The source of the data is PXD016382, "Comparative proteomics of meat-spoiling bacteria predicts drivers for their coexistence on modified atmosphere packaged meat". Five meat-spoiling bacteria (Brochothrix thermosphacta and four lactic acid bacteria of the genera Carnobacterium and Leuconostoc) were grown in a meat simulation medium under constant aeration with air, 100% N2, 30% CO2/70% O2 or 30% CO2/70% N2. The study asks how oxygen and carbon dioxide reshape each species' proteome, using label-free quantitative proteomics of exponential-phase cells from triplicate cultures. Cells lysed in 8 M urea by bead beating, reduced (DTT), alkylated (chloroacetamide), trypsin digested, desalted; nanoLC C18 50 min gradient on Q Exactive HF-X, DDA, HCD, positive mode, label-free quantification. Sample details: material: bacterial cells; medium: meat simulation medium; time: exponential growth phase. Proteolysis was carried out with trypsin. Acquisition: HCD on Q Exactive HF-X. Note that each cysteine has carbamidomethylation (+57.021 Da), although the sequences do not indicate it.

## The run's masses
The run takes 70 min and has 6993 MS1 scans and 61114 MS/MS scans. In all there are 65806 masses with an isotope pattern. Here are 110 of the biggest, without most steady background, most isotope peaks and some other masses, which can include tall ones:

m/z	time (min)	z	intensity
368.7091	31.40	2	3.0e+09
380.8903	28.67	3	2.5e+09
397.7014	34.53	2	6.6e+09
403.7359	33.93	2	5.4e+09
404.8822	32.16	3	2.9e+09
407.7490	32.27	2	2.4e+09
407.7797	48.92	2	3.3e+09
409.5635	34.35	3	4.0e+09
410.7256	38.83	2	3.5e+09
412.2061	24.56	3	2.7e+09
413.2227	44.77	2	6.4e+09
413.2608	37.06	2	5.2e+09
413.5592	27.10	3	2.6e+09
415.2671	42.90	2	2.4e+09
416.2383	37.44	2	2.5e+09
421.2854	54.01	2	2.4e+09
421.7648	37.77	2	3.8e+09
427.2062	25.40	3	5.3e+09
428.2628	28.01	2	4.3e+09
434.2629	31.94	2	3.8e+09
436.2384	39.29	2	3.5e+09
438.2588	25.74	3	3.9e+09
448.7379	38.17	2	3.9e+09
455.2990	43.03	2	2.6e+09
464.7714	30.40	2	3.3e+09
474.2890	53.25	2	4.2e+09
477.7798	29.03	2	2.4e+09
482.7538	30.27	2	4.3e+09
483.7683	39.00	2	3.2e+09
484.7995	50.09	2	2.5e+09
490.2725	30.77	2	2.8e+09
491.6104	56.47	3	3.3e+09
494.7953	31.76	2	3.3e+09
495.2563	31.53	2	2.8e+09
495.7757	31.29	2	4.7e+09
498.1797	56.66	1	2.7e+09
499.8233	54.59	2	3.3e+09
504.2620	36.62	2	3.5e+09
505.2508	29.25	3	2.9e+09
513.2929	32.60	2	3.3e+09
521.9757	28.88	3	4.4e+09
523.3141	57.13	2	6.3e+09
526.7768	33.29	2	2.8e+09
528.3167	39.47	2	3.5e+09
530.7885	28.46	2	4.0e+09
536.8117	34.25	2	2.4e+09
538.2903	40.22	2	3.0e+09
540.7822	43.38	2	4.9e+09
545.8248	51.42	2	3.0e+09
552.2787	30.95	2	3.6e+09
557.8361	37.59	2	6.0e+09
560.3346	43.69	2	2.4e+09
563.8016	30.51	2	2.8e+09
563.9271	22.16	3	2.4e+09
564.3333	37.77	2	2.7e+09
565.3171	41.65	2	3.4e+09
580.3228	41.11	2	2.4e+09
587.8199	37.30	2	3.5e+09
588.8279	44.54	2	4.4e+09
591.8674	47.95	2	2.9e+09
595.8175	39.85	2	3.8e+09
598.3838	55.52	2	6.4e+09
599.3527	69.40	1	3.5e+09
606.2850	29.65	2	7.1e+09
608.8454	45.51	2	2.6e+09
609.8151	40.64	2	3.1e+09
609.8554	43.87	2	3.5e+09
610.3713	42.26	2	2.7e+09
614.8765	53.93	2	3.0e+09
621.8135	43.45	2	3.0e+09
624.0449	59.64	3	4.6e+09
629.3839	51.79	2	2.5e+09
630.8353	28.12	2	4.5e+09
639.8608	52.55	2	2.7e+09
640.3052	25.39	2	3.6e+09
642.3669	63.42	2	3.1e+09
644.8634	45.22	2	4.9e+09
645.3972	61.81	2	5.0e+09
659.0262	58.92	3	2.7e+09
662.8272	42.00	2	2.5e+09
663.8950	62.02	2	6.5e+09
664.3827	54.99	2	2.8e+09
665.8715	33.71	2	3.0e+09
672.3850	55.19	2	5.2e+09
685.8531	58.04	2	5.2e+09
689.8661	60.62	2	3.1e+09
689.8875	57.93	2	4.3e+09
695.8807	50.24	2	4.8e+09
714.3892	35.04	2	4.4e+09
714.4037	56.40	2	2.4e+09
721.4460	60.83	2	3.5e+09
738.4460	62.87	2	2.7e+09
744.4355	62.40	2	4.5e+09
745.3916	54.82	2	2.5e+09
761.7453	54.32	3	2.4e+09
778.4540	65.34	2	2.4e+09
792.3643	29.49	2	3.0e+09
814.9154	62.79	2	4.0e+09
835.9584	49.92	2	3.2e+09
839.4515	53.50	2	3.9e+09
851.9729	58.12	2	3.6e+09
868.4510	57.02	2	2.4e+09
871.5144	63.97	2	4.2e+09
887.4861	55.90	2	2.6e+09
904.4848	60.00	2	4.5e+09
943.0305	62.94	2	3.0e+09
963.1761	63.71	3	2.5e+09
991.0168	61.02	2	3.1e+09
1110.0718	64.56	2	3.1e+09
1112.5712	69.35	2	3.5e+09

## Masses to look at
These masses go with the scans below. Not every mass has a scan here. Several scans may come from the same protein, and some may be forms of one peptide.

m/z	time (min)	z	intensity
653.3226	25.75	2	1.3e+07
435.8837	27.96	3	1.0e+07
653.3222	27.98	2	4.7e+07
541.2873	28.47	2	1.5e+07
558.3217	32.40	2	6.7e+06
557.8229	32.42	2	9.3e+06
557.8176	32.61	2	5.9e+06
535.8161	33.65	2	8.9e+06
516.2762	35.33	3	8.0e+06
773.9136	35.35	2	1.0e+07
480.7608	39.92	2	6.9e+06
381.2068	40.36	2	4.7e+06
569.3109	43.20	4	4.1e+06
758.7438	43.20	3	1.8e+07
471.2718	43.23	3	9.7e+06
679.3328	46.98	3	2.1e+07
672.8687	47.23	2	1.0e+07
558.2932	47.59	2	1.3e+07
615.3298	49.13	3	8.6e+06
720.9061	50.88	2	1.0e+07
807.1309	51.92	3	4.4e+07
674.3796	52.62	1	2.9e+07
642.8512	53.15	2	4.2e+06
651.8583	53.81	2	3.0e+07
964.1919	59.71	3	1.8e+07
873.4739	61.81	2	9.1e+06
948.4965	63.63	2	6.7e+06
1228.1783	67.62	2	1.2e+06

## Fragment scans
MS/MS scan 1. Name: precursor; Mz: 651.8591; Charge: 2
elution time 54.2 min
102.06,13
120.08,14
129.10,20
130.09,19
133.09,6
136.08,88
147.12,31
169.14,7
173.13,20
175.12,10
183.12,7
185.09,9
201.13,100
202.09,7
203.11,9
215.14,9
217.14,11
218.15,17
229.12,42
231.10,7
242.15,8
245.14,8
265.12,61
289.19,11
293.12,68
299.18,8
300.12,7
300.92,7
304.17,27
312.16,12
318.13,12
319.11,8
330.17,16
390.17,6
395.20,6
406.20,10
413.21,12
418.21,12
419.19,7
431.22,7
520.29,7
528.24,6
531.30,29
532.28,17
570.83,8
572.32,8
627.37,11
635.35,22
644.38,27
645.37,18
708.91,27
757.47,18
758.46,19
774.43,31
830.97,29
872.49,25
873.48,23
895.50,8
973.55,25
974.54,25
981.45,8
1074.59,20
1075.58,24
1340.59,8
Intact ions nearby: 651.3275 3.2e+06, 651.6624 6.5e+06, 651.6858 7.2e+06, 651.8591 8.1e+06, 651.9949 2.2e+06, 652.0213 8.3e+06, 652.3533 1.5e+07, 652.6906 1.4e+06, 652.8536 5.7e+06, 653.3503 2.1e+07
Peak identities: 102.06 = E immonium, 175.12 = y(1), 201.13 = a(2), 229.12 = b(2), 300.12 = internal-TTD-H2O, 304.17 = y(2), 312.16 = b(3)-H2O, 318.13 = internal-TTD, 330.17 = b(3), 413.21 = b(4)-H2O, 418.21 = y(3), 431.22 = b(4), 528.24 = b(5)-H2O, 531.30 = y(4), 644.38 = y(5), 757.47 = y(6), 872.49 = y(7), 973.55 = y(8), 1074.59 = y(9)
Interpretation: DLTTDLIINER [near certain, 99%]

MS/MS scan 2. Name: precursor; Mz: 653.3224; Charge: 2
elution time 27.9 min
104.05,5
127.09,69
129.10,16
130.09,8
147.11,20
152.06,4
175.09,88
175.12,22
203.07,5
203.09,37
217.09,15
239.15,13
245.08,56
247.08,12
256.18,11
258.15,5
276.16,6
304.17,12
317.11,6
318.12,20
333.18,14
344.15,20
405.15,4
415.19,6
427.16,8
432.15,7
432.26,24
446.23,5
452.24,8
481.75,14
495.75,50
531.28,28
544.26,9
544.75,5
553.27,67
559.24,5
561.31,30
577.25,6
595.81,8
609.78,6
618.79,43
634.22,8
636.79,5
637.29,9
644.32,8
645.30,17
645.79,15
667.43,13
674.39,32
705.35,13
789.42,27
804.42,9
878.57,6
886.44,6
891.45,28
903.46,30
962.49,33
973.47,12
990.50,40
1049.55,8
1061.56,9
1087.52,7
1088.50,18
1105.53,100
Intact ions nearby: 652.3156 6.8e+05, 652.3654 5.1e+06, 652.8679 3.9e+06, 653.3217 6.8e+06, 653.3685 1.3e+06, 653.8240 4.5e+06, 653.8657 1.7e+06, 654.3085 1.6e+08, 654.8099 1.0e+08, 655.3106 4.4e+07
Peak identities: 129.10 = y(1)-H2O, 130.09 = y(1)-NH3, 147.11 = y(1), 217.09 = a(2), 245.08 = b(2), 258.15 = y(2)-H2O, 276.16 = y(2), 333.18 = y(3), 344.15 = b(3), 415.19 = b(4), 446.23 = y(8)++, 481.75 = y(9)++, 531.28 = y(10)++, 559.24 = y(5)-H2O, 577.25 = y(5), 595.81 = y(11)++, 644.32 = p-H2O++, 705.35 = y(6), 804.42 = y(7), 891.45 = y(8), 962.49 = y(9), 973.47 = b(9), 1061.56 = y(10)
Interpretation: N[+0.9840]EVASVKEDGEK [near certain, 99%]

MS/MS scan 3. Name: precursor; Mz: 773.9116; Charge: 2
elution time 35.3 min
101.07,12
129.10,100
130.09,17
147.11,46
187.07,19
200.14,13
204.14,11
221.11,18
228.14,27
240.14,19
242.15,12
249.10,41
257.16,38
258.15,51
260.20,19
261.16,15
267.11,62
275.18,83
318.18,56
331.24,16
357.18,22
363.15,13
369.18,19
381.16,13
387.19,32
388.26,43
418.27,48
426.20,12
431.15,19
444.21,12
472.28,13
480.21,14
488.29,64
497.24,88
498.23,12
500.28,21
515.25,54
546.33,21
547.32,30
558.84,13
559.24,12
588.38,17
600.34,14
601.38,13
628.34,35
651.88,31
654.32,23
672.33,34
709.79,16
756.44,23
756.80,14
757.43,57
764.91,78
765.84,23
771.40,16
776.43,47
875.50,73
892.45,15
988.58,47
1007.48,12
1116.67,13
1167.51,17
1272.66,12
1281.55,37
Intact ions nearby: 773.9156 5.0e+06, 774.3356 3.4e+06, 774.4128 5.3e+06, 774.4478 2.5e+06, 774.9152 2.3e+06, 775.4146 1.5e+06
Peak identities: 101.07 = Q immonium, 129.10 = y(1)-H2O, 130.09 = y(1)-NH3, 147.11 = y(1), 257.16 = y(2)-H2O, 258.15 = y(2)-NH3, 275.18 = y(2), 388.26 = y(3), 431.15 = b(4), 546.33 = y(5), 558.84 = y(10)++, 559.24 = b(5), 651.88 = y(12)++, 654.32 = b(6)-H2O, 672.33 = b(6), 764.91 = p-H2O++, 771.40 = b(7), 776.43 = y(7), 875.50 = y(8), 988.58 = y(9), 1116.67 = y(10)
Interpretation: EDGEKIVTESALQK [near certain, 99%]

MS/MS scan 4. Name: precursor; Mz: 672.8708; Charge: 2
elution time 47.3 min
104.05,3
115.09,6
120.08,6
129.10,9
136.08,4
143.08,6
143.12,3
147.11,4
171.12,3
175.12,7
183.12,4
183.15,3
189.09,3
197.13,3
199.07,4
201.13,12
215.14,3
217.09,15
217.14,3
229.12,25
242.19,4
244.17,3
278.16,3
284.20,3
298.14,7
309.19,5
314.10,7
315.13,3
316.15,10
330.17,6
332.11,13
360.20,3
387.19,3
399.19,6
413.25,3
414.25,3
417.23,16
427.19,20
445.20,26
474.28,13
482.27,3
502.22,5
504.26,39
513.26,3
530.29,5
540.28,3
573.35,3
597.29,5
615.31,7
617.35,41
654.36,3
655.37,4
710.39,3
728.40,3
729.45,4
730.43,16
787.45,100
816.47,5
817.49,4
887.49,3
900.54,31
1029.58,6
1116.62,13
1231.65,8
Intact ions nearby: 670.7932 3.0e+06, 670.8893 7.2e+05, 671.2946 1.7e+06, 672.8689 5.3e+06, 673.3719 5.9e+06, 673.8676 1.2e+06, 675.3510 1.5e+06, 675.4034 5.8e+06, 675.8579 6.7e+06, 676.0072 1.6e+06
Peak identities: 143.12 = internal-IG-CO, 171.12 = internal-IG, 175.12 = y(1), 189.09 = internal-SE-CO, 199.07 = internal-SE-H2O, 201.13 = a(2), 217.09 = internal-SE, 229.12 = b(2), 284.20 = internal-IGL, 298.14 = b(3)-H2O, 314.10 = internal-DSE-H2O, 316.15 = b(3), 330.17 = internal-SEI, 332.11 = internal-DSE, 360.20 = y(3), 387.19 = internal-SEIG, 413.25 = internal-EIGL, 417.23 = y(4), 427.19 = b(4)-H2O, 445.20 = b(4), 504.26 = y(5), 540.28 = b(5)-H2O, 597.29 = b(6)-H2O, 615.31 = b(6), 617.35 = y(6), 710.39 = b(7)-H2O, 728.40 = b(7), 730.43 = y(7), 787.45 = y(8), 900.54 = y(9), 1029.58 = y(10), 1116.62 = y(11), 1231.65 = y(12)
Interpretation: IDSEIGLLSGGQR [near certain, 99%]
Likely co-fragmented peptide: AAGDPIKGYEGAASGVVPVMK [z=3] - 143.08 = b(2), 147.11 = y(1), 278.16 = y(2), 315.13 = b(4), 474.28 = y(4), 573.35 = y(5), 729.45 = y(7)

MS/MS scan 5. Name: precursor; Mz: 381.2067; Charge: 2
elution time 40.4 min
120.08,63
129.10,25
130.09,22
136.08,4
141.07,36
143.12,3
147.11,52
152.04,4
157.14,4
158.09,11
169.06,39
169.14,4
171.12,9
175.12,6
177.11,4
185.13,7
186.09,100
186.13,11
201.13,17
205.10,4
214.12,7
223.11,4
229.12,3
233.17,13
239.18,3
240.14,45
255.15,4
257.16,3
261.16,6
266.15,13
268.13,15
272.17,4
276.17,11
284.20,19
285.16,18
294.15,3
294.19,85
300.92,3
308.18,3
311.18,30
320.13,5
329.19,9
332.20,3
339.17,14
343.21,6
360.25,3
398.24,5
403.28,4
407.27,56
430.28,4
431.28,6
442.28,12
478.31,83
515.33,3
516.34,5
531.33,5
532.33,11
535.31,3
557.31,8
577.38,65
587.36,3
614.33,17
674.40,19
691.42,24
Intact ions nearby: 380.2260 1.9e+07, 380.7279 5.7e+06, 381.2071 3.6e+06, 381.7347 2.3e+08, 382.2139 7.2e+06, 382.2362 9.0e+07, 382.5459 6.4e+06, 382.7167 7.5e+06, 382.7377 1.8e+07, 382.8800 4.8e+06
Peak identities: 120.08 = F immonium, 158.09 = y(1)-NH3, 175.12 = y(1), 177.11 = a(2), 205.10 = b(2), 255.15 = y(2)-NH3, 272.17 = y(2), 320.13 = b(3), 343.21 = y(3), 442.28 = y(4), 557.31 = y(5), 614.33 = y(6)
Interpretation: FGDVAPR [very likely, 90%]

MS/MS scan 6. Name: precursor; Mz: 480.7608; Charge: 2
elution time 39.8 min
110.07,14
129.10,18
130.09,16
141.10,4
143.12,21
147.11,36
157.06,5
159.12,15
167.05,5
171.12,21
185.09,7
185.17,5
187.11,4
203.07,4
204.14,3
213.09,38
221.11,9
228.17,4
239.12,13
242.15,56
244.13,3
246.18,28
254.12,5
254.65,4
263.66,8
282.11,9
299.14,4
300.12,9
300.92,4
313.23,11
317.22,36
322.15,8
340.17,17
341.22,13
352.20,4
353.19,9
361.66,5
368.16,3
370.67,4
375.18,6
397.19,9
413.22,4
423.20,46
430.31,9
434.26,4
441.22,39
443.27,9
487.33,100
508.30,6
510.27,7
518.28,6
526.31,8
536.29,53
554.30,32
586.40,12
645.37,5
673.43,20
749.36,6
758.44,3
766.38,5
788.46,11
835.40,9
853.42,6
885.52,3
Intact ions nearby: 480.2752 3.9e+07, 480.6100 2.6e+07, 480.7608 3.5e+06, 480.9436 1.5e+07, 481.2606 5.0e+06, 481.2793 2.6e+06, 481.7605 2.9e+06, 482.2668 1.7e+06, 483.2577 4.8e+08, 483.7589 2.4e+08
Peak identities: 129.10 = y(1)-H2O, 130.09 = y(1)-NH3, 147.11 = y(1), 187.11 = y(2)-NH3, 203.07 = b(2), 204.14 = y(2), 317.22 = y(3), 645.37 = y(6), 758.44 = y(7)
Interpretation: SDINDVLGK [very likely, 90%]
Likely co-fragmented peptide: TTHTIPDSVGIAVK [z=3] - 246.18 = y(2), 340.17 = b(3), 430.31 = y(4), 441.22 = b(4), 487.33 = y(5), 554.30 = b(5), 586.40 = y(6), 673.43 = y(7), 766.38 = b(7), 788.46 = y(8), 853.42 = b(8), 885.52 = y(9)

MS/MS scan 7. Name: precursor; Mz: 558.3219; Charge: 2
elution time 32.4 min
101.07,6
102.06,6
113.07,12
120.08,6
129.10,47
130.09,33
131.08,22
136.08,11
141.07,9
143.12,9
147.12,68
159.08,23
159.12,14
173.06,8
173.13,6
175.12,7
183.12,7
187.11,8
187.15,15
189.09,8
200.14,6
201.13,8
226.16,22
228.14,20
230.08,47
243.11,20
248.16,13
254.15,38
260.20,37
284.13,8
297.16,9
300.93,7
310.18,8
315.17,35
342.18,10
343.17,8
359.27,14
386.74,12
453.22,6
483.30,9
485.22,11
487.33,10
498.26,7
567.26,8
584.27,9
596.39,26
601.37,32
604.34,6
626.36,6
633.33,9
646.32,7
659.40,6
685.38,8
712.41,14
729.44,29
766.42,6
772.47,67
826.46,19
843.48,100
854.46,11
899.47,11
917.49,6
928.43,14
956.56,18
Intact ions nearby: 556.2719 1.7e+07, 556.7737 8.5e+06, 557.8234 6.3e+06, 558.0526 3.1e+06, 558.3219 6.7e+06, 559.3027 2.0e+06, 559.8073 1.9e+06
Peak identities: 101.07 = Q immonium, 129.10 = y(1)-H2O, 130.09 = y(1)-NH3, 131.08 = a(2), 141.07 = b(2)-H2O, 147.12 = y(1), 159.08 = b(2), 200.14 = internal-IN-CO, 228.14 = internal-IN, 243.11 = internal-NQ, 254.15 = b(3)-H2O, 260.20 = y(2), 342.18 = internal-NQV, 359.27 = y(3), 485.22 = internal-NQNQ, 487.33 = y(4), 601.37 = y(5), 712.41 = y(6)-NH3, 729.44 = y(6), 826.46 = y(7)-NH3, 843.48 = y(7), 956.56 = y(8)
Interpretation: GTINQNQVLK at M+1 [near certain, 99%]

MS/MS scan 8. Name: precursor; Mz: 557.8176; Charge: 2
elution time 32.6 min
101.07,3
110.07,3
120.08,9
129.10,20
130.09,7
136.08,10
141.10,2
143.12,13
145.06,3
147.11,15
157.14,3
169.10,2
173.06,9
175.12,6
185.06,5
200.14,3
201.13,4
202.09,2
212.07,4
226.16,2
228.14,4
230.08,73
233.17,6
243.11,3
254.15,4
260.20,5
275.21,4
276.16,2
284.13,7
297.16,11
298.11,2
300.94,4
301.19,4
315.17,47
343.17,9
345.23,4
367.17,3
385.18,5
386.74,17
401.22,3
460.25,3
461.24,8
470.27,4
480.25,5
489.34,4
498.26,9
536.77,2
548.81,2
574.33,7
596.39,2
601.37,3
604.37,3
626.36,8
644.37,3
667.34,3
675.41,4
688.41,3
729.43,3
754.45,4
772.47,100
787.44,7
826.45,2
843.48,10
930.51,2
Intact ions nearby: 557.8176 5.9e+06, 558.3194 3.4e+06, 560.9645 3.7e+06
Peak identities: 101.07 = Q immonium, 129.10 = y(1)-H2O, 130.09 = y(1)-NH3, 147.11 = y(1), 254.15 = b(3)-H2O, 260.20 = y(2), 301.19 = y(5)++, 470.27 = y(8)-NH3++, 601.37 = y(5), 729.43 = y(6), 826.45 = y(7)-NH3, 843.48 = y(7)
Interpretation: GTINQNQVLK [likely, 65%]; anything else [long shot, 35%]

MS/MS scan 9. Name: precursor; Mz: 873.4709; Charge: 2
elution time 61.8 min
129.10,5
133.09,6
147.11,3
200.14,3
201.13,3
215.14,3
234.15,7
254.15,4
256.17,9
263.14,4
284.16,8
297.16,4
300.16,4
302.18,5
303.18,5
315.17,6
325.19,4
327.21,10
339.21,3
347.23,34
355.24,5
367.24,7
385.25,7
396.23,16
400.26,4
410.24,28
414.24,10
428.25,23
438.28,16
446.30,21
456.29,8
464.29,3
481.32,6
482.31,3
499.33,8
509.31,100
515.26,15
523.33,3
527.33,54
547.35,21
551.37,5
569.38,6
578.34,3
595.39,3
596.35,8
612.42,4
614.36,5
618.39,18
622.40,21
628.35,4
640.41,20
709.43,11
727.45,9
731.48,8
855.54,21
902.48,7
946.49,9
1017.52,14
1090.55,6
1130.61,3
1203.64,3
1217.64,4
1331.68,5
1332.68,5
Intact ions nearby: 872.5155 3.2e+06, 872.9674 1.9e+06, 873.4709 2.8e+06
Peak identities: 284.16 = b(3)-H2O, 302.18 = b(3), 303.18 = y(3), 515.26 = y(5), 628.35 = y(6), 946.49 = y(9), 1017.52 = y(10), 1130.61 = y(11), 1217.64 = y(12), 1331.68 = y(13), 1332.68 = y(13) 13C
Interpretation: STLLNSIAGNFLPDAGR [very likely, 90%]

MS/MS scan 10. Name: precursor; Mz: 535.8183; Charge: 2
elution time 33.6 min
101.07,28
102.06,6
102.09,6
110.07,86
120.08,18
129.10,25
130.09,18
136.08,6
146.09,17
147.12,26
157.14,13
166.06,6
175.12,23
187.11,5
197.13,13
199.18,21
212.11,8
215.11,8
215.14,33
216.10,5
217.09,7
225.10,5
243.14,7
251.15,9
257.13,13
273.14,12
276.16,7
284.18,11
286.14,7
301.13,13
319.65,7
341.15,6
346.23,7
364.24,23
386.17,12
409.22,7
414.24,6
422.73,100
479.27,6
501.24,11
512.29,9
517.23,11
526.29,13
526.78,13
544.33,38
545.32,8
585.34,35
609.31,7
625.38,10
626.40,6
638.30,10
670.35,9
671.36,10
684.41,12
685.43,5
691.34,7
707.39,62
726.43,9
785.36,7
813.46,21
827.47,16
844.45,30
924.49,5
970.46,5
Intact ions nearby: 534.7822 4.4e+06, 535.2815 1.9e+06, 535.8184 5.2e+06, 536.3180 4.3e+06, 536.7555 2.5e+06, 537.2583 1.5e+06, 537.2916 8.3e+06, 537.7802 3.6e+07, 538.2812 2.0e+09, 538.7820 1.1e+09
Peak identities: 110.07 = H immonium, 136.08 = Y immonium, 175.12 = y(1), 199.18 = a(2), 251.15 = internal-IH, 273.14 = internal-HY-CO, 301.13 = internal-HY, 346.23 = b(3)-H2O, 364.24 = b(3), 422.73 = y(7)++, 544.33 = y(5), 707.39 = y(6), 844.45 = y(7)
Interpretation: LIHYGNVVR [near certain, 98%]
Likely co-fragmented peptide: ELTTLEVHK [z=2] - 147.12 = y(1), 243.14 = b(2), 284.18 = y(2), 512.29 = y(4), 625.38 = y(5), 726.43 = y(6), 827.47 = y(7)

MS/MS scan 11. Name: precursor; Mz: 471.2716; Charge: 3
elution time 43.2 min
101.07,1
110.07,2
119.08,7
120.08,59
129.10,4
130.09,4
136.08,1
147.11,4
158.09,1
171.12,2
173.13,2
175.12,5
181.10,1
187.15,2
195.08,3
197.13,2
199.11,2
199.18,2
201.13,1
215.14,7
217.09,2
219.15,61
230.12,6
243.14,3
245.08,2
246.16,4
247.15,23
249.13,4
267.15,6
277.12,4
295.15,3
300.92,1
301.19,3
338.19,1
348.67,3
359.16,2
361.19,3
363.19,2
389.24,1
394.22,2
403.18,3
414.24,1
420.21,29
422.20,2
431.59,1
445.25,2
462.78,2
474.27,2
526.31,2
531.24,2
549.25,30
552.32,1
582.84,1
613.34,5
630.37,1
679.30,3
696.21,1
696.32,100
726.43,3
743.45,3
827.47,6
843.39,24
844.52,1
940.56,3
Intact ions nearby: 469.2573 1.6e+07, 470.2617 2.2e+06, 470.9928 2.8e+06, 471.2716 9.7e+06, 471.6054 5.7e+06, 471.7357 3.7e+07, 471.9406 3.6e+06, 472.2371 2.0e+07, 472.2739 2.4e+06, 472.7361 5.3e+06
Peak identities: 101.07 = Q immonium, 110.07 = H immonium, 129.10 = y(1)-H2O, 130.09 = y(1)-NH3, 147.11 = y(1), 230.12 = b(2), 359.16 = b(3), 389.24 = y(3), 414.24 = y(7)++, 526.31 = y(4), 582.84 = y(10)-H2O++, 613.34 = y(5), 726.43 = y(6), 827.47 = y(7), 940.56 = y(8)
Interpretation: TQEILTLSHIEK [very likely, 90%]
Likely co-fragmented peptide: VFFEGGMR [z=2] - 175.12 = y(1), 247.15 = b(2), 363.19 = y(3), 394.22 = b(3), 420.21 = y(4), 549.25 = y(5), 696.32 = y(6), 843.39 = y(7)

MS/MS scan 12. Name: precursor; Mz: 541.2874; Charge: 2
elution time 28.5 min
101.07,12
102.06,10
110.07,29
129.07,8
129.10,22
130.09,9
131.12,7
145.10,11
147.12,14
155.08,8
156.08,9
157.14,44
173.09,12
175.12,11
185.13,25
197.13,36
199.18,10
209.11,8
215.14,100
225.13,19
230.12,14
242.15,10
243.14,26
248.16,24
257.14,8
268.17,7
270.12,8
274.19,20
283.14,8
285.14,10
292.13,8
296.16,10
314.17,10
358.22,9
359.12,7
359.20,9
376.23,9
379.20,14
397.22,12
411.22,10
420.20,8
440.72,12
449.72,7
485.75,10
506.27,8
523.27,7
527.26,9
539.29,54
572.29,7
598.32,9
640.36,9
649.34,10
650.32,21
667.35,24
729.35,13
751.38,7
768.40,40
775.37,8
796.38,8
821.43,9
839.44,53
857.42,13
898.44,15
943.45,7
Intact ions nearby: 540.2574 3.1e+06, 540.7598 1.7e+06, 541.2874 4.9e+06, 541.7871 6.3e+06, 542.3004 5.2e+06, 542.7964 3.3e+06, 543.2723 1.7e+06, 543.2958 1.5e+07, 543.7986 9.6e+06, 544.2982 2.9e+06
Peak identities: 101.07 = Q immonium, 102.06 = a(1), 129.10 = y(1)-H2O, 130.09 = y(1)-NH3, 145.10 = internal-AT-CO, 147.12 = y(1), 155.08 = internal-AT-H2O, 157.14 = internal-LA-CO, 173.09 = internal-AT, 185.13 = internal-LA, 215.14 = a(2), 225.13 = b(2)-H2O, 230.12 = internal-TQ, 243.14 = b(2), 248.16 = y(2), 292.13 = internal-QY, 296.16 = b(3)-H2O, 314.17 = b(3), 358.22 = y(3)-H2O, 359.20 = y(3)-NH3, 397.22 = b(4)-H2O, 411.22 = y(7)-H2O++, 539.29 = y(4), 649.34 = y(5)-H2O, 650.32 = y(5)-NH3, 667.35 = y(5), 768.40 = y(6), 821.43 = y(7)-H2O, 839.44 = y(7)
Interpretation: ELATQYQTK [near certain, 99%]

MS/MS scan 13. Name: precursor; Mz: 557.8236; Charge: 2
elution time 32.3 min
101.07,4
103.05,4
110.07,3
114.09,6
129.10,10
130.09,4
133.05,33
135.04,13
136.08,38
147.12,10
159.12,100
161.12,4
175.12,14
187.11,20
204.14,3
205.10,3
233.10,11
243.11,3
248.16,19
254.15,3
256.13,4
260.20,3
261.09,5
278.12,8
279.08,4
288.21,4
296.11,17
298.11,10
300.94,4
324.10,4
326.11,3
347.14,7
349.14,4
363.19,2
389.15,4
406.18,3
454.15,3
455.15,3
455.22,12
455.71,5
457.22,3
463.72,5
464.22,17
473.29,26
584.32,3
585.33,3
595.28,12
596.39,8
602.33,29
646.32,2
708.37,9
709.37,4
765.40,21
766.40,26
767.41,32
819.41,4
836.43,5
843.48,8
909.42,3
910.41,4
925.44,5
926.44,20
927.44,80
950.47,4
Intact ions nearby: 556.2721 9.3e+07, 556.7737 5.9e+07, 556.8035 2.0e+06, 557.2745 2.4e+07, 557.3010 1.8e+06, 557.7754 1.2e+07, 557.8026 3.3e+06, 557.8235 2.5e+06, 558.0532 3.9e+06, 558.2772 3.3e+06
Peak identities: 130.09 = y(1)-NH3, 147.12 = y(1), 254.15 = b(3)-H2O, 260.20 = y(2), 843.48 = y(7)
Interpretation: GTINQNQVLK [long shot, 25%]; anything else [likely, 75%]

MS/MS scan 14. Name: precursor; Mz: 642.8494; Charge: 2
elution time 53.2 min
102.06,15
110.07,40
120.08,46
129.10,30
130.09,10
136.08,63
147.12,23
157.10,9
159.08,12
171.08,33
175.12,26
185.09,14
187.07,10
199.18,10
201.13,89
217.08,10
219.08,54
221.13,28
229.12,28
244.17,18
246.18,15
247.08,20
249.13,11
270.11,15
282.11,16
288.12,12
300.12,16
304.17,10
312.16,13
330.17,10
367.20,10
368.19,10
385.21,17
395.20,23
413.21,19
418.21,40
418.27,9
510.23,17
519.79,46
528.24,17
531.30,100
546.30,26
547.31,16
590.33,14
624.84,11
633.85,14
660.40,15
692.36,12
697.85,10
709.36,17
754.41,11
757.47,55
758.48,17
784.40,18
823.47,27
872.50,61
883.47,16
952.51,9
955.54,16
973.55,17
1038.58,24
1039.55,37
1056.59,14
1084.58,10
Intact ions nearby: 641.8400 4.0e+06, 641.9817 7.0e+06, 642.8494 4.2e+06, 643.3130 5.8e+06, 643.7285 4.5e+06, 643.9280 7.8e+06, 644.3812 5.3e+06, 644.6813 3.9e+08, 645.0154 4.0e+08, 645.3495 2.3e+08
Against scan 1, the neutral mass is about 18.02 Da lighter. Shared peaks include scan 1's b(2), b(3), y(1), y(2), y(3), y(4), y(6) and y(7). Shifted by that mass: that scan's b(4) to 413.21, y(8) to 955.54, y(9) to 1056.59.
Peak identities: 102.06 = E immonium, 157.10 = internal-TT[-18.0106]-CO, 175.12 = y(1), 185.09 = internal-TT[-18.0106], 201.13 = a(2), 229.12 = b(2), 282.11 = internal-TT[-18.0106]D-H2O, 300.12 = internal-TT[-18.0106]D, 304.17 = y(2), 312.16 = b(3)-H2O, 330.17 = b(3), 385.21 = a(4), 395.20 = b(4)-H2O, 413.21 = b(4), 418.21 = y(3), 510.23 = b(5)-H2O, 519.79 = y(9)-H2O++, 528.24 = b(5), 531.30 = y(4), 633.85 = p-H2O++, 754.41 = b(7), 757.47 = y(6), 872.50 = y(7), 955.54 = y(8), 1038.58 = y(9)-H2O, 1039.55 = y(9)-NH3, 1056.59 = y(9)
Interpretation: DLTT[-18.0106]DLIINER [likely, 80%]; DLT[-18.0106]TDLIINER [long shot, 5%]

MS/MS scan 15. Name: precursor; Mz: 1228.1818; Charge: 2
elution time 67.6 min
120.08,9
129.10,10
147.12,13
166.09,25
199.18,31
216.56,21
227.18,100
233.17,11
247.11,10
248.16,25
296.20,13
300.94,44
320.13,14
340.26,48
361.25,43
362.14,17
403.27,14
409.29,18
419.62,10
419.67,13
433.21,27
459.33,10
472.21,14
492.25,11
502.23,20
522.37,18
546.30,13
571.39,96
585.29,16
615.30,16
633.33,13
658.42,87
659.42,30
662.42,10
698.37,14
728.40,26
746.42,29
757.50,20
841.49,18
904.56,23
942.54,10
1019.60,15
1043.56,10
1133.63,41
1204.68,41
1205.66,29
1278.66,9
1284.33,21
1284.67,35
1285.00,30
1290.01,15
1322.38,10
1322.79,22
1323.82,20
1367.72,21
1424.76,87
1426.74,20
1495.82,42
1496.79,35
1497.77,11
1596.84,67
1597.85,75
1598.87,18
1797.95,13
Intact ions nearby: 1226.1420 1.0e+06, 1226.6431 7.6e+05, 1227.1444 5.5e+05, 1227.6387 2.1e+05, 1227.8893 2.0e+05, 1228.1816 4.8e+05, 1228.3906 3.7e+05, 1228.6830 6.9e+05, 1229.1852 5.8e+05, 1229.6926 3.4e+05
Peak identities: 120.08 = F immonium, 129.10 = y(1)-H2O, 147.12 = y(1), 199.18 = a(2), 227.18 = b(2), 248.16 = y(2), 320.13 = internal-FGD, 340.26 = b(3), 361.25 = y(3), 433.21 = internal-LFGD, 571.39 = y(5), 658.42 = y(6), 728.40 = b(7)-H2O, 746.42 = b(7), 757.50 = y(7), 841.49 = b(8)-H2O, 904.56 = y(8), 942.54 = b(9)-H2O, 1019.60 = y(9), 1133.63 = y(10), 1204.68 = y(11), 1367.72 = y(12), 1424.76 = y(13), 1495.82 = y(14), 1596.84 = y(15), 1597.85 = y(15) 13C, 1797.95 = b(17)
Interpretation: LILFGDSITAGYANDFVSPILTK [near certain, 99%]

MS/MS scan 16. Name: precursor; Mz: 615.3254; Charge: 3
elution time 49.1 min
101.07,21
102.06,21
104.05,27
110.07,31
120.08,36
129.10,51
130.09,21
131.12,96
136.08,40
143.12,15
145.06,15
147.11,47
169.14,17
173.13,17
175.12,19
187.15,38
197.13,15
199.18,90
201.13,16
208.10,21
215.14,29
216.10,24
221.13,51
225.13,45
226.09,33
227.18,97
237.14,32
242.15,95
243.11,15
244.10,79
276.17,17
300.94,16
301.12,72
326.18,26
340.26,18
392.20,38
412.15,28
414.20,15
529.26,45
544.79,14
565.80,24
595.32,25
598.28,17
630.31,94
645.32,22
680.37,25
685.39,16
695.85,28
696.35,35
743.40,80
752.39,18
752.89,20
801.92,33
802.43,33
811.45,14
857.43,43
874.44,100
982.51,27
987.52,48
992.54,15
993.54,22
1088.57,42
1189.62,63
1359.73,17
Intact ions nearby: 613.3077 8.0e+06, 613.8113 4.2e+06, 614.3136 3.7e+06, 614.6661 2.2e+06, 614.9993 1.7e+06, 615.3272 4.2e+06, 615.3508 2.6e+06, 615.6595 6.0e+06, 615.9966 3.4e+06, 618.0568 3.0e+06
Peak identities: 101.07 = Q immonium, 102.06 = E immonium, 104.05 = M immonium, 110.07 = H immonium, 129.10 = y(1)-H2O, 130.09 = y(1)-NH3, 147.11 = y(1), 187.15 = internal-LT-CO, 197.13 = internal-LT-H2O, 215.14 = internal-LT, 216.10 = internal-NE-CO, 225.13 = b(2)-NH3, 226.09 = internal-NE-H2O, 242.15 = b(2), 243.11 = internal-QN, 244.10 = internal-NE, 301.12 = internal-NEG, 392.20 = y(3), 414.20 = internal-NEGL, 529.26 = y(4), 544.79 = y(9)++, 595.32 = y(10)++, 630.31 = y(5), 680.37 = y(12)++, 743.40 = y(6), 801.92 = y(14)++, 874.44 = y(7), 987.52 = y(8), 1088.57 = y(9), 1189.62 = y(10), 1359.73 = y(12)
Interpretation: IQNEGLTTLMITHNMK [near certain, 99%]

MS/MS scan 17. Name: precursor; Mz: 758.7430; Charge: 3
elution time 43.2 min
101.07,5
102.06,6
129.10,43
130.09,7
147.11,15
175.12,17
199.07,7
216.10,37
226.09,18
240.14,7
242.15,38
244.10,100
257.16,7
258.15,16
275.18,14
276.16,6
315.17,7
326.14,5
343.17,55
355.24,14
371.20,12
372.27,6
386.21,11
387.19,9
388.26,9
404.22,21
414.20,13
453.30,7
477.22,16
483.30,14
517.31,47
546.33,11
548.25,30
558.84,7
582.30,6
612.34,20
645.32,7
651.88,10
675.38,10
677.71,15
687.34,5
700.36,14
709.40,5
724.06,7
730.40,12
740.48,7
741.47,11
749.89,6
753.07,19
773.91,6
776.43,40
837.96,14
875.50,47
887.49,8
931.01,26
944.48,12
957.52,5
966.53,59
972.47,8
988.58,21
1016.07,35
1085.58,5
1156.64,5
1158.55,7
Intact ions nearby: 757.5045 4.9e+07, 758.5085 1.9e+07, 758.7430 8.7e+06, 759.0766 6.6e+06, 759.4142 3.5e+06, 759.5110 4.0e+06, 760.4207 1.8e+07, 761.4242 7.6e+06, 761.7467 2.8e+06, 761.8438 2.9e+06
Compared with scan 3, this peptide measures about 727.40 Da heavier. Recurring here: scan 3's y(2), y(3), y(5), y(7), y(8), y(9), y(10)++ and y(12)++. Moved by the same mass: that scan's b(4) to 1158.55 (b(11) here).
Peak identities: 101.07 = Q immonium, 102.06 = E immonium, 129.10 = y(1)-H2O, 130.09 = y(1)-NH3, 147.11 = y(1), 216.10 = a(2), 226.09 = b(2)-H2O, 242.15 = internal-LQ, 244.10 = b(2), 257.16 = y(2)-H2O, 258.15 = y(2)-NH3, 275.18 = y(2), 315.17 = a(3), 326.14 = b(3)-NH3, 343.17 = b(3), 386.21 = a(4), 387.19 = internal-EVAS, 388.26 = y(3), 414.20 = b(4), 546.33 = y(5), 558.84 = y(10)++, 582.30 = b(6)-H2O, 651.88 = y(12)++, 675.38 = y(6), 677.71 = y(19)+++, 700.36 = b(13)++, 709.40 = y(13)++, 753.07 = p-NH3+++, 773.91 = y(14)++, 776.43 = y(7), 837.96 = y(15)++, 875.50 = y(8), 887.49 = y(16)++, 931.01 = y(17)++, 944.48 = a(9), 957.52 = y(18)-H2O++, 966.53 = y(18)++, 972.47 = b(9), 988.58 = y(9), 1016.07 = y(19)++, 1158.55 = b(11)
Interpretation: NEVASVKEDGEKIVTESALQK [near certain, 99%]

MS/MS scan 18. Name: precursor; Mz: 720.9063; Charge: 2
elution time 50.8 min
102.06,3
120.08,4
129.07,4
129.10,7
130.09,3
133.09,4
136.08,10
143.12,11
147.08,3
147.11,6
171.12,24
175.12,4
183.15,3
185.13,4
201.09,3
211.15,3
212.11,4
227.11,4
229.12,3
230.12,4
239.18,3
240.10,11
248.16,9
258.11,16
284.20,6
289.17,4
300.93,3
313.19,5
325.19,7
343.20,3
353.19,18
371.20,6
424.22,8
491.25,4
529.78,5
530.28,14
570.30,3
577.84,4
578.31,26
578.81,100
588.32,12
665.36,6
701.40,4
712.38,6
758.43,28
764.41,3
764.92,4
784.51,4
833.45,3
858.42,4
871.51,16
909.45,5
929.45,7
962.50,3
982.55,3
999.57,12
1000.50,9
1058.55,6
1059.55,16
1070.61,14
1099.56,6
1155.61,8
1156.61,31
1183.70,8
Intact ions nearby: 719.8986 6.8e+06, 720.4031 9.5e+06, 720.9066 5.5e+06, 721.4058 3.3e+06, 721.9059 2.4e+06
Peak identities: 102.06 = a(1), 175.12 = y(1), 230.12 = a(2), 240.10 = b(2)-H2O, 258.11 = b(2), 289.17 = y(2), 313.19 = internal-QLA, 343.20 = a(3), 353.19 = b(3)-H2O, 371.20 = b(3), 424.22 = b(4)-H2O, 570.30 = b(5), 588.32 = y(5), 701.40 = y(6), 758.43 = y(7), 871.51 = y(8), 982.55 = y(9)-NH3, 999.57 = y(9), 1070.61 = y(10), 1183.70 = y(11)
Interpretation: EQLAQLGLGLENR [near certain, 99%]
Likely co-fragmented peptide: AVIPPELLDNETK [z=2] - 147.11 = y(1), 171.12 = b(2), 248.16 = y(2), 284.20 = b(3), 491.25 = y(4), 1058.55 = y(9), 1155.61 = y(10)

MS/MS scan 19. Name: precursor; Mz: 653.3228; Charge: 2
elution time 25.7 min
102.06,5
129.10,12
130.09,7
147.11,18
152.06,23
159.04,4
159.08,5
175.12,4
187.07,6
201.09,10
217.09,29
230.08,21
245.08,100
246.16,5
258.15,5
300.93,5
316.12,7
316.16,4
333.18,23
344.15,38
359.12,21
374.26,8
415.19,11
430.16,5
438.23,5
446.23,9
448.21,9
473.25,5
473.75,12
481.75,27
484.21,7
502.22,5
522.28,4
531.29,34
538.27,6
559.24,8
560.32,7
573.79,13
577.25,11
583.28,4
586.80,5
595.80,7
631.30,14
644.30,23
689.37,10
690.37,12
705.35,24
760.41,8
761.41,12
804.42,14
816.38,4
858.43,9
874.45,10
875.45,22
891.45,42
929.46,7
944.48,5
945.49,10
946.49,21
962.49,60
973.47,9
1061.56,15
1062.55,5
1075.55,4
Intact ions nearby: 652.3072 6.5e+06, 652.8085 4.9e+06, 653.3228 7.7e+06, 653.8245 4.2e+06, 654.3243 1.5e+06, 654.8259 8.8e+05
The same precursor as scan 2, but 2 min earlier. Recurring here: scan 2's y(7), y(8), y(8)++, y(9), y(9)++, y(10), y(10)++ and y(11)++.
Peak identities: 102.06 = E immonium, 129.10 = y(1)-H2O, 130.09 = y(1)-NH3, 147.11 = y(1), 159.08 = internal-AS, 187.07 = internal-GE, 217.09 = a(2), 245.08 = b(2), 258.15 = y(2)-H2O, 316.16 = a(3), 333.18 = y(3), 344.15 = b(3), 415.19 = b(4), 446.23 = y(8)++, 448.21 = y(4), 481.75 = y(9)++, 484.21 = b(5)-H2O, 502.22 = b(5), 522.28 = y(10)-H2O++, 531.29 = y(10)++, 559.24 = y(5)-H2O, 577.25 = y(5), 583.28 = b(6)-H2O, 586.80 = y(11)-H2O++, 595.80 = y(11)++, 705.35 = y(6), 804.42 = y(7), 858.43 = b(8), 891.45 = y(8), 944.48 = y(9)-H2O, 962.49 = y(9), 973.47 = b(9), 1061.56 = y(10)
Interpretation: N[+0.9840]EVASVKEDGEK [near certain, 99%]

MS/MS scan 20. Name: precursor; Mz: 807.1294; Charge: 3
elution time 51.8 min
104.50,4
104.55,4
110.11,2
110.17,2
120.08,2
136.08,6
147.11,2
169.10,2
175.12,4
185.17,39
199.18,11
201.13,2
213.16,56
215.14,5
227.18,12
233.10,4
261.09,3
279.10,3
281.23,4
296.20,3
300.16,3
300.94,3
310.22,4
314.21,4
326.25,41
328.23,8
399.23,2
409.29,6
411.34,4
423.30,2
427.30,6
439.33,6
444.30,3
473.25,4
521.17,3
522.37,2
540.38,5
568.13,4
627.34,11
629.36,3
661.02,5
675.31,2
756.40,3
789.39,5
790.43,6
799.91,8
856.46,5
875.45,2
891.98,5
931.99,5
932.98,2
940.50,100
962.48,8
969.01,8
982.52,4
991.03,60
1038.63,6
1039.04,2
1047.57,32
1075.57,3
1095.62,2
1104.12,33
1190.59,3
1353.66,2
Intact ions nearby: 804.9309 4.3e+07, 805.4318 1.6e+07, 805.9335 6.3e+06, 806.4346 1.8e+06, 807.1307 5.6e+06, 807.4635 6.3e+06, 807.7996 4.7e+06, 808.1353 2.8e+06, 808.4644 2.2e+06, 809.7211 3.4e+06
Peak identities: 169.10 = internal-PA, 175.12 = y(1), 185.17 = a(2), 199.18 = internal-IL-CO, 201.13 = internal-LS, 213.16 = b(2), 215.14 = internal-IT, 227.18 = internal-IL, 310.22 = internal-LIT-H2O, 326.25 = b(3), 328.23 = internal-LIT, 411.34 = a(4), 439.33 = b(4), 473.25 = y(4), 522.37 = b(5)-H2O, 540.38 = b(5), 629.36 = y(5), 756.40 = y(13)++, 799.91 = y(14)++, 856.46 = y(15)++, 891.98 = y(16)++, 931.99 = y(17)-NH3++, 940.50 = y(17)++, 982.52 = y(18)-NH3++, 991.03 = y(18)++, 1047.57 = y(19)++, 1104.12 = y(20)++
Interpretation: VILITPALSNQALQQAERPNSR [near certain, 99%]
Likely co-fragmented peptide: EMYDISDEIELEK [z=2] - 147.11 = y(1), 261.09 = b(2), 875.45 = y(7), 962.48 = y(8), 1075.57 = y(9), 1190.59 = y(10), 1353.66 = y(11)

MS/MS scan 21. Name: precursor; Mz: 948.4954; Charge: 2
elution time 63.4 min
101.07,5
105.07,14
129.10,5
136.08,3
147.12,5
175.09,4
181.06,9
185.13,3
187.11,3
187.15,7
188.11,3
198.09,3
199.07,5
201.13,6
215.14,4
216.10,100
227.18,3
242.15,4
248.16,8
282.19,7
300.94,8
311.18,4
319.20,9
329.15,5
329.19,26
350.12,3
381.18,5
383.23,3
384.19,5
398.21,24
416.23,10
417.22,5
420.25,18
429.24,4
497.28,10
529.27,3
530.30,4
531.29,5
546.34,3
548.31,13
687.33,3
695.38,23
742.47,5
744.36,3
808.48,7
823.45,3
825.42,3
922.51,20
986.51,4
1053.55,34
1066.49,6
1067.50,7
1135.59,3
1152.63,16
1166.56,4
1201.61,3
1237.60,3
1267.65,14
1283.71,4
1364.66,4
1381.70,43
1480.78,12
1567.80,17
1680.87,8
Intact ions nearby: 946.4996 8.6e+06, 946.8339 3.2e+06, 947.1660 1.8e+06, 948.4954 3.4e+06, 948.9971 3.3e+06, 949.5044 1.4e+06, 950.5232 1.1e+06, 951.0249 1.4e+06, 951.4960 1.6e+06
Peak identities: 101.07 = Q immonium, 129.10 = y(1)-H2O, 147.12 = y(1), 187.11 = internal-SV, 188.11 = a(2), 198.09 = b(2)-H2O, 199.07 = b(2)-NH3, 201.13 = internal-LS, 216.10 = b(2), 242.15 = internal-QL, 248.16 = y(2), 311.18 = b(3)-H2O, 319.20 = y(3), 329.15 = internal-VND, 329.19 = b(3), 398.21 = b(4)-H2O, 420.25 = y(4), 497.28 = b(5)-H2O, 530.30 = y(5)-H2O, 531.29 = y(5)-NH3, 548.31 = y(5), 695.38 = y(6), 744.36 = b(7), 825.42 = b(8)-H2O, 922.51 = y(8), 1053.55 = y(9), 1135.59 = y(10)-NH3, 1152.63 = y(10), 1201.61 = b(11), 1267.65 = y(11), 1364.66 = y(12)-NH3, 1381.70 = y(12), 1480.78 = y(13), 1567.80 = y(14), 1680.87 = y(15)
Interpretation: SQLSVNDVMNLFQTATK [near certain, 99%]

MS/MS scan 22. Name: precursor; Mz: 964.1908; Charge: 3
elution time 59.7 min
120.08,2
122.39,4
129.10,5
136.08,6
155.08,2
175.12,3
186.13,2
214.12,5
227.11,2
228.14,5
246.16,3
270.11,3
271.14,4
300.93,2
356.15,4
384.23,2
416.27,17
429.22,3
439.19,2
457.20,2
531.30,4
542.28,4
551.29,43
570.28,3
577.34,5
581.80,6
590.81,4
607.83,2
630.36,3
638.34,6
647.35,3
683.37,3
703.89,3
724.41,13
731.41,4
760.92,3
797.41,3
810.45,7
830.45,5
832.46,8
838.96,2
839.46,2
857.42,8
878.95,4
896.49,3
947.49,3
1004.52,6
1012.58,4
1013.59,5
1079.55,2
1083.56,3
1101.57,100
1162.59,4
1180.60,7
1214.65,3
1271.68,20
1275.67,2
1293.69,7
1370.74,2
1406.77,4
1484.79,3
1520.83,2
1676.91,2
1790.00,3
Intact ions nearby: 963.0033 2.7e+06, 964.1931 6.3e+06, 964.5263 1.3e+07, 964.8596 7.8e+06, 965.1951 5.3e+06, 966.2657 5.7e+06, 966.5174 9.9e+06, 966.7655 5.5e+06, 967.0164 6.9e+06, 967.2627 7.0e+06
Peak identities: 120.08 = F immonium, 136.08 = Y immonium, 155.08 = internal-PG, 175.12 = y(1), 186.13 = internal-NV-CO, 214.12 = internal-NV, 227.11 = internal-PE, 228.14 = internal-LN, 246.16 = y(2), 270.11 = internal-PGD, 271.14 = internal-NVG, 356.15 = internal-PEE, 384.23 = internal-LNVG, 416.27 = y(4), 457.20 = internal-PEET, 531.30 = y(5), 542.28 = y(11)-H2O++, 551.29 = y(11)++, 570.28 = internal-PEETI, 577.34 = b(5), 581.80 = b(10)-H2O++, 590.81 = b(10)++, 607.83 = y(12)++, 630.36 = y(6), 638.34 = b(11)-H2O++, 647.35 = b(11)++, 683.37 = internal-PEETIL, 703.89 = b(12)++, 724.41 = b(6), 731.41 = y(7), 760.92 = b(13)++, 810.45 = b(14)++, 830.45 = b(15)-NH3++, 832.46 = y(8), 838.96 = b(15)++, 839.46 = b(15)++ 13C, 947.49 = y(9), 1004.52 = y(10), 1079.55 = b(9), 1083.56 = y(11)-H2O, 1101.57 = y(11), 1162.59 = b(10)-H2O, 1180.60 = b(10), 1214.65 = y(12), 1271.68 = y(13), 1275.67 = b(11)-H2O, 1293.69 = b(11), 1370.74 = y(14), 1406.77 = b(12), 1484.79 = y(15), 1520.83 = b(13), 1676.91 = b(15), 1790.00 = b(16)
Interpretation: KLATYFPEETILNVGIPGDTTVDGIAR [near certain, 99%]

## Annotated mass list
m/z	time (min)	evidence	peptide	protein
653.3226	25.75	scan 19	N[+0.9840]EVASVKEDGEK	rplQ
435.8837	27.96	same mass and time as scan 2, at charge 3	N[+0.9840]EVASVKEDGEK	rplQ
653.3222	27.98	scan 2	N[+0.9840]EVASVKEDGEK	rplQ
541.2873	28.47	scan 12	ELATQYQTK	GDSL-type esterase/lipase family protein (A0AAW8R5R3)
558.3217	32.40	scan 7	GTINQNQVLK at M+1	ABC transporter ATP-binding protein (A0A7Z8CY70)
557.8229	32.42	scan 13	GTINQNQVLK (only a guess)	ABC transporter ATP-binding protein (A0A7Z8CY70), if the peptide is right
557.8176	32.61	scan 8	GTINQNQVLK (uncertain)	ABC transporter ATP-binding protein (A0A7Z8CY70), if the peptide is right
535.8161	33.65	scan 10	LIHYGNVVR	a variant or close relative of GDSL-type esterase/lipase family protein (A0AAW8R5R3)
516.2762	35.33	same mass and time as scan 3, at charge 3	EDGEKIVTESALQK	rplQ
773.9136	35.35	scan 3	EDGEKIVTESALQK	rplQ
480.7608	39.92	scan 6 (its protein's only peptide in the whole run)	SDINDVLGK	PTS transporter subunit IICB (A0A2R8A466) (rests on one peptide)
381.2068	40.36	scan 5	FGDVAPR	rplQ
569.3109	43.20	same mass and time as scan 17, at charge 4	NEVASVKEDGEKIVTESALQK	rplQ
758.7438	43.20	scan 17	NEVASVKEDGEKIVTESALQK	rplQ
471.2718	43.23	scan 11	TQEILTLSHIEK	ABC transporter ATP-binding protein (A0A7Z8CY70)
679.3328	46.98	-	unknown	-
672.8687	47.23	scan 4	IDSEIGLLSGGQR	ABC transporter ATP-binding protein (A0A7Z8CY70)
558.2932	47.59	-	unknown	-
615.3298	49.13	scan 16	IQNEGLTTLMITHNMK	ABC transporter ATP-binding protein (A0A7Z8CY70)
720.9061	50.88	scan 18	EQLAQLGLGLENR	ABC transporter ATP-binding protein (A0A7Z8CY70)
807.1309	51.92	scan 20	VILITPALSNQALQQAERPNSR	GDSL-type esterase/lipase family protein (A0AAW8R5R3)
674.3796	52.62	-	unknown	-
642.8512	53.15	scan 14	DLTT[-18.0106]DLIINER (site uncertain)	rplQ
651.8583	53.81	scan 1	DLTTDLIINER	rplQ
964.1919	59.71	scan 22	KLATYFPEETILNVGIPGDTTVDGIAR	GDSL-type esterase/lipase family protein (A0AAW8R5R3)
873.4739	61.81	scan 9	STLLNSIAGNFLPDAGR	ABC transporter ATP-binding protein (A0A7Z8CY70)
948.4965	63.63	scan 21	SQLSVNDVMNLFQTATK	ABC transporter ATP-binding protein (A0A7Z8CY70)
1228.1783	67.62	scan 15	LILFGDSITAGYANDFVSPILTK	GDSL-type esterase/lipase family protein (A0AAW8R5R3)

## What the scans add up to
- Scans 1, 2, 3, 5, 14, 17 and 19: 5 peptides of Large ribosomal subunit protein bL17 (rplQ, A0A2R7ZTY5). These scans cover residues 19-29, 68-88 and 90-96 of its 126 residues.
- Scans 4, 7, 9, 11, 16, 18 and 21: 7 peptides of ABC transporter ATP-binding protein (CKN69_10085, A0A7Z8CY70). These scans cover residues 2-13, 18-27, 50-66, 133-158, 199-214 and 241-257 of its 269 residues. Scans 8 and 13 may belong here too.
- Scans 10, 12, 15, 20 and 22: 5 peptides of GDSL-type esterase/lipase family protein (MX635_00835, A0AAW8R5R3) or of its close relatives.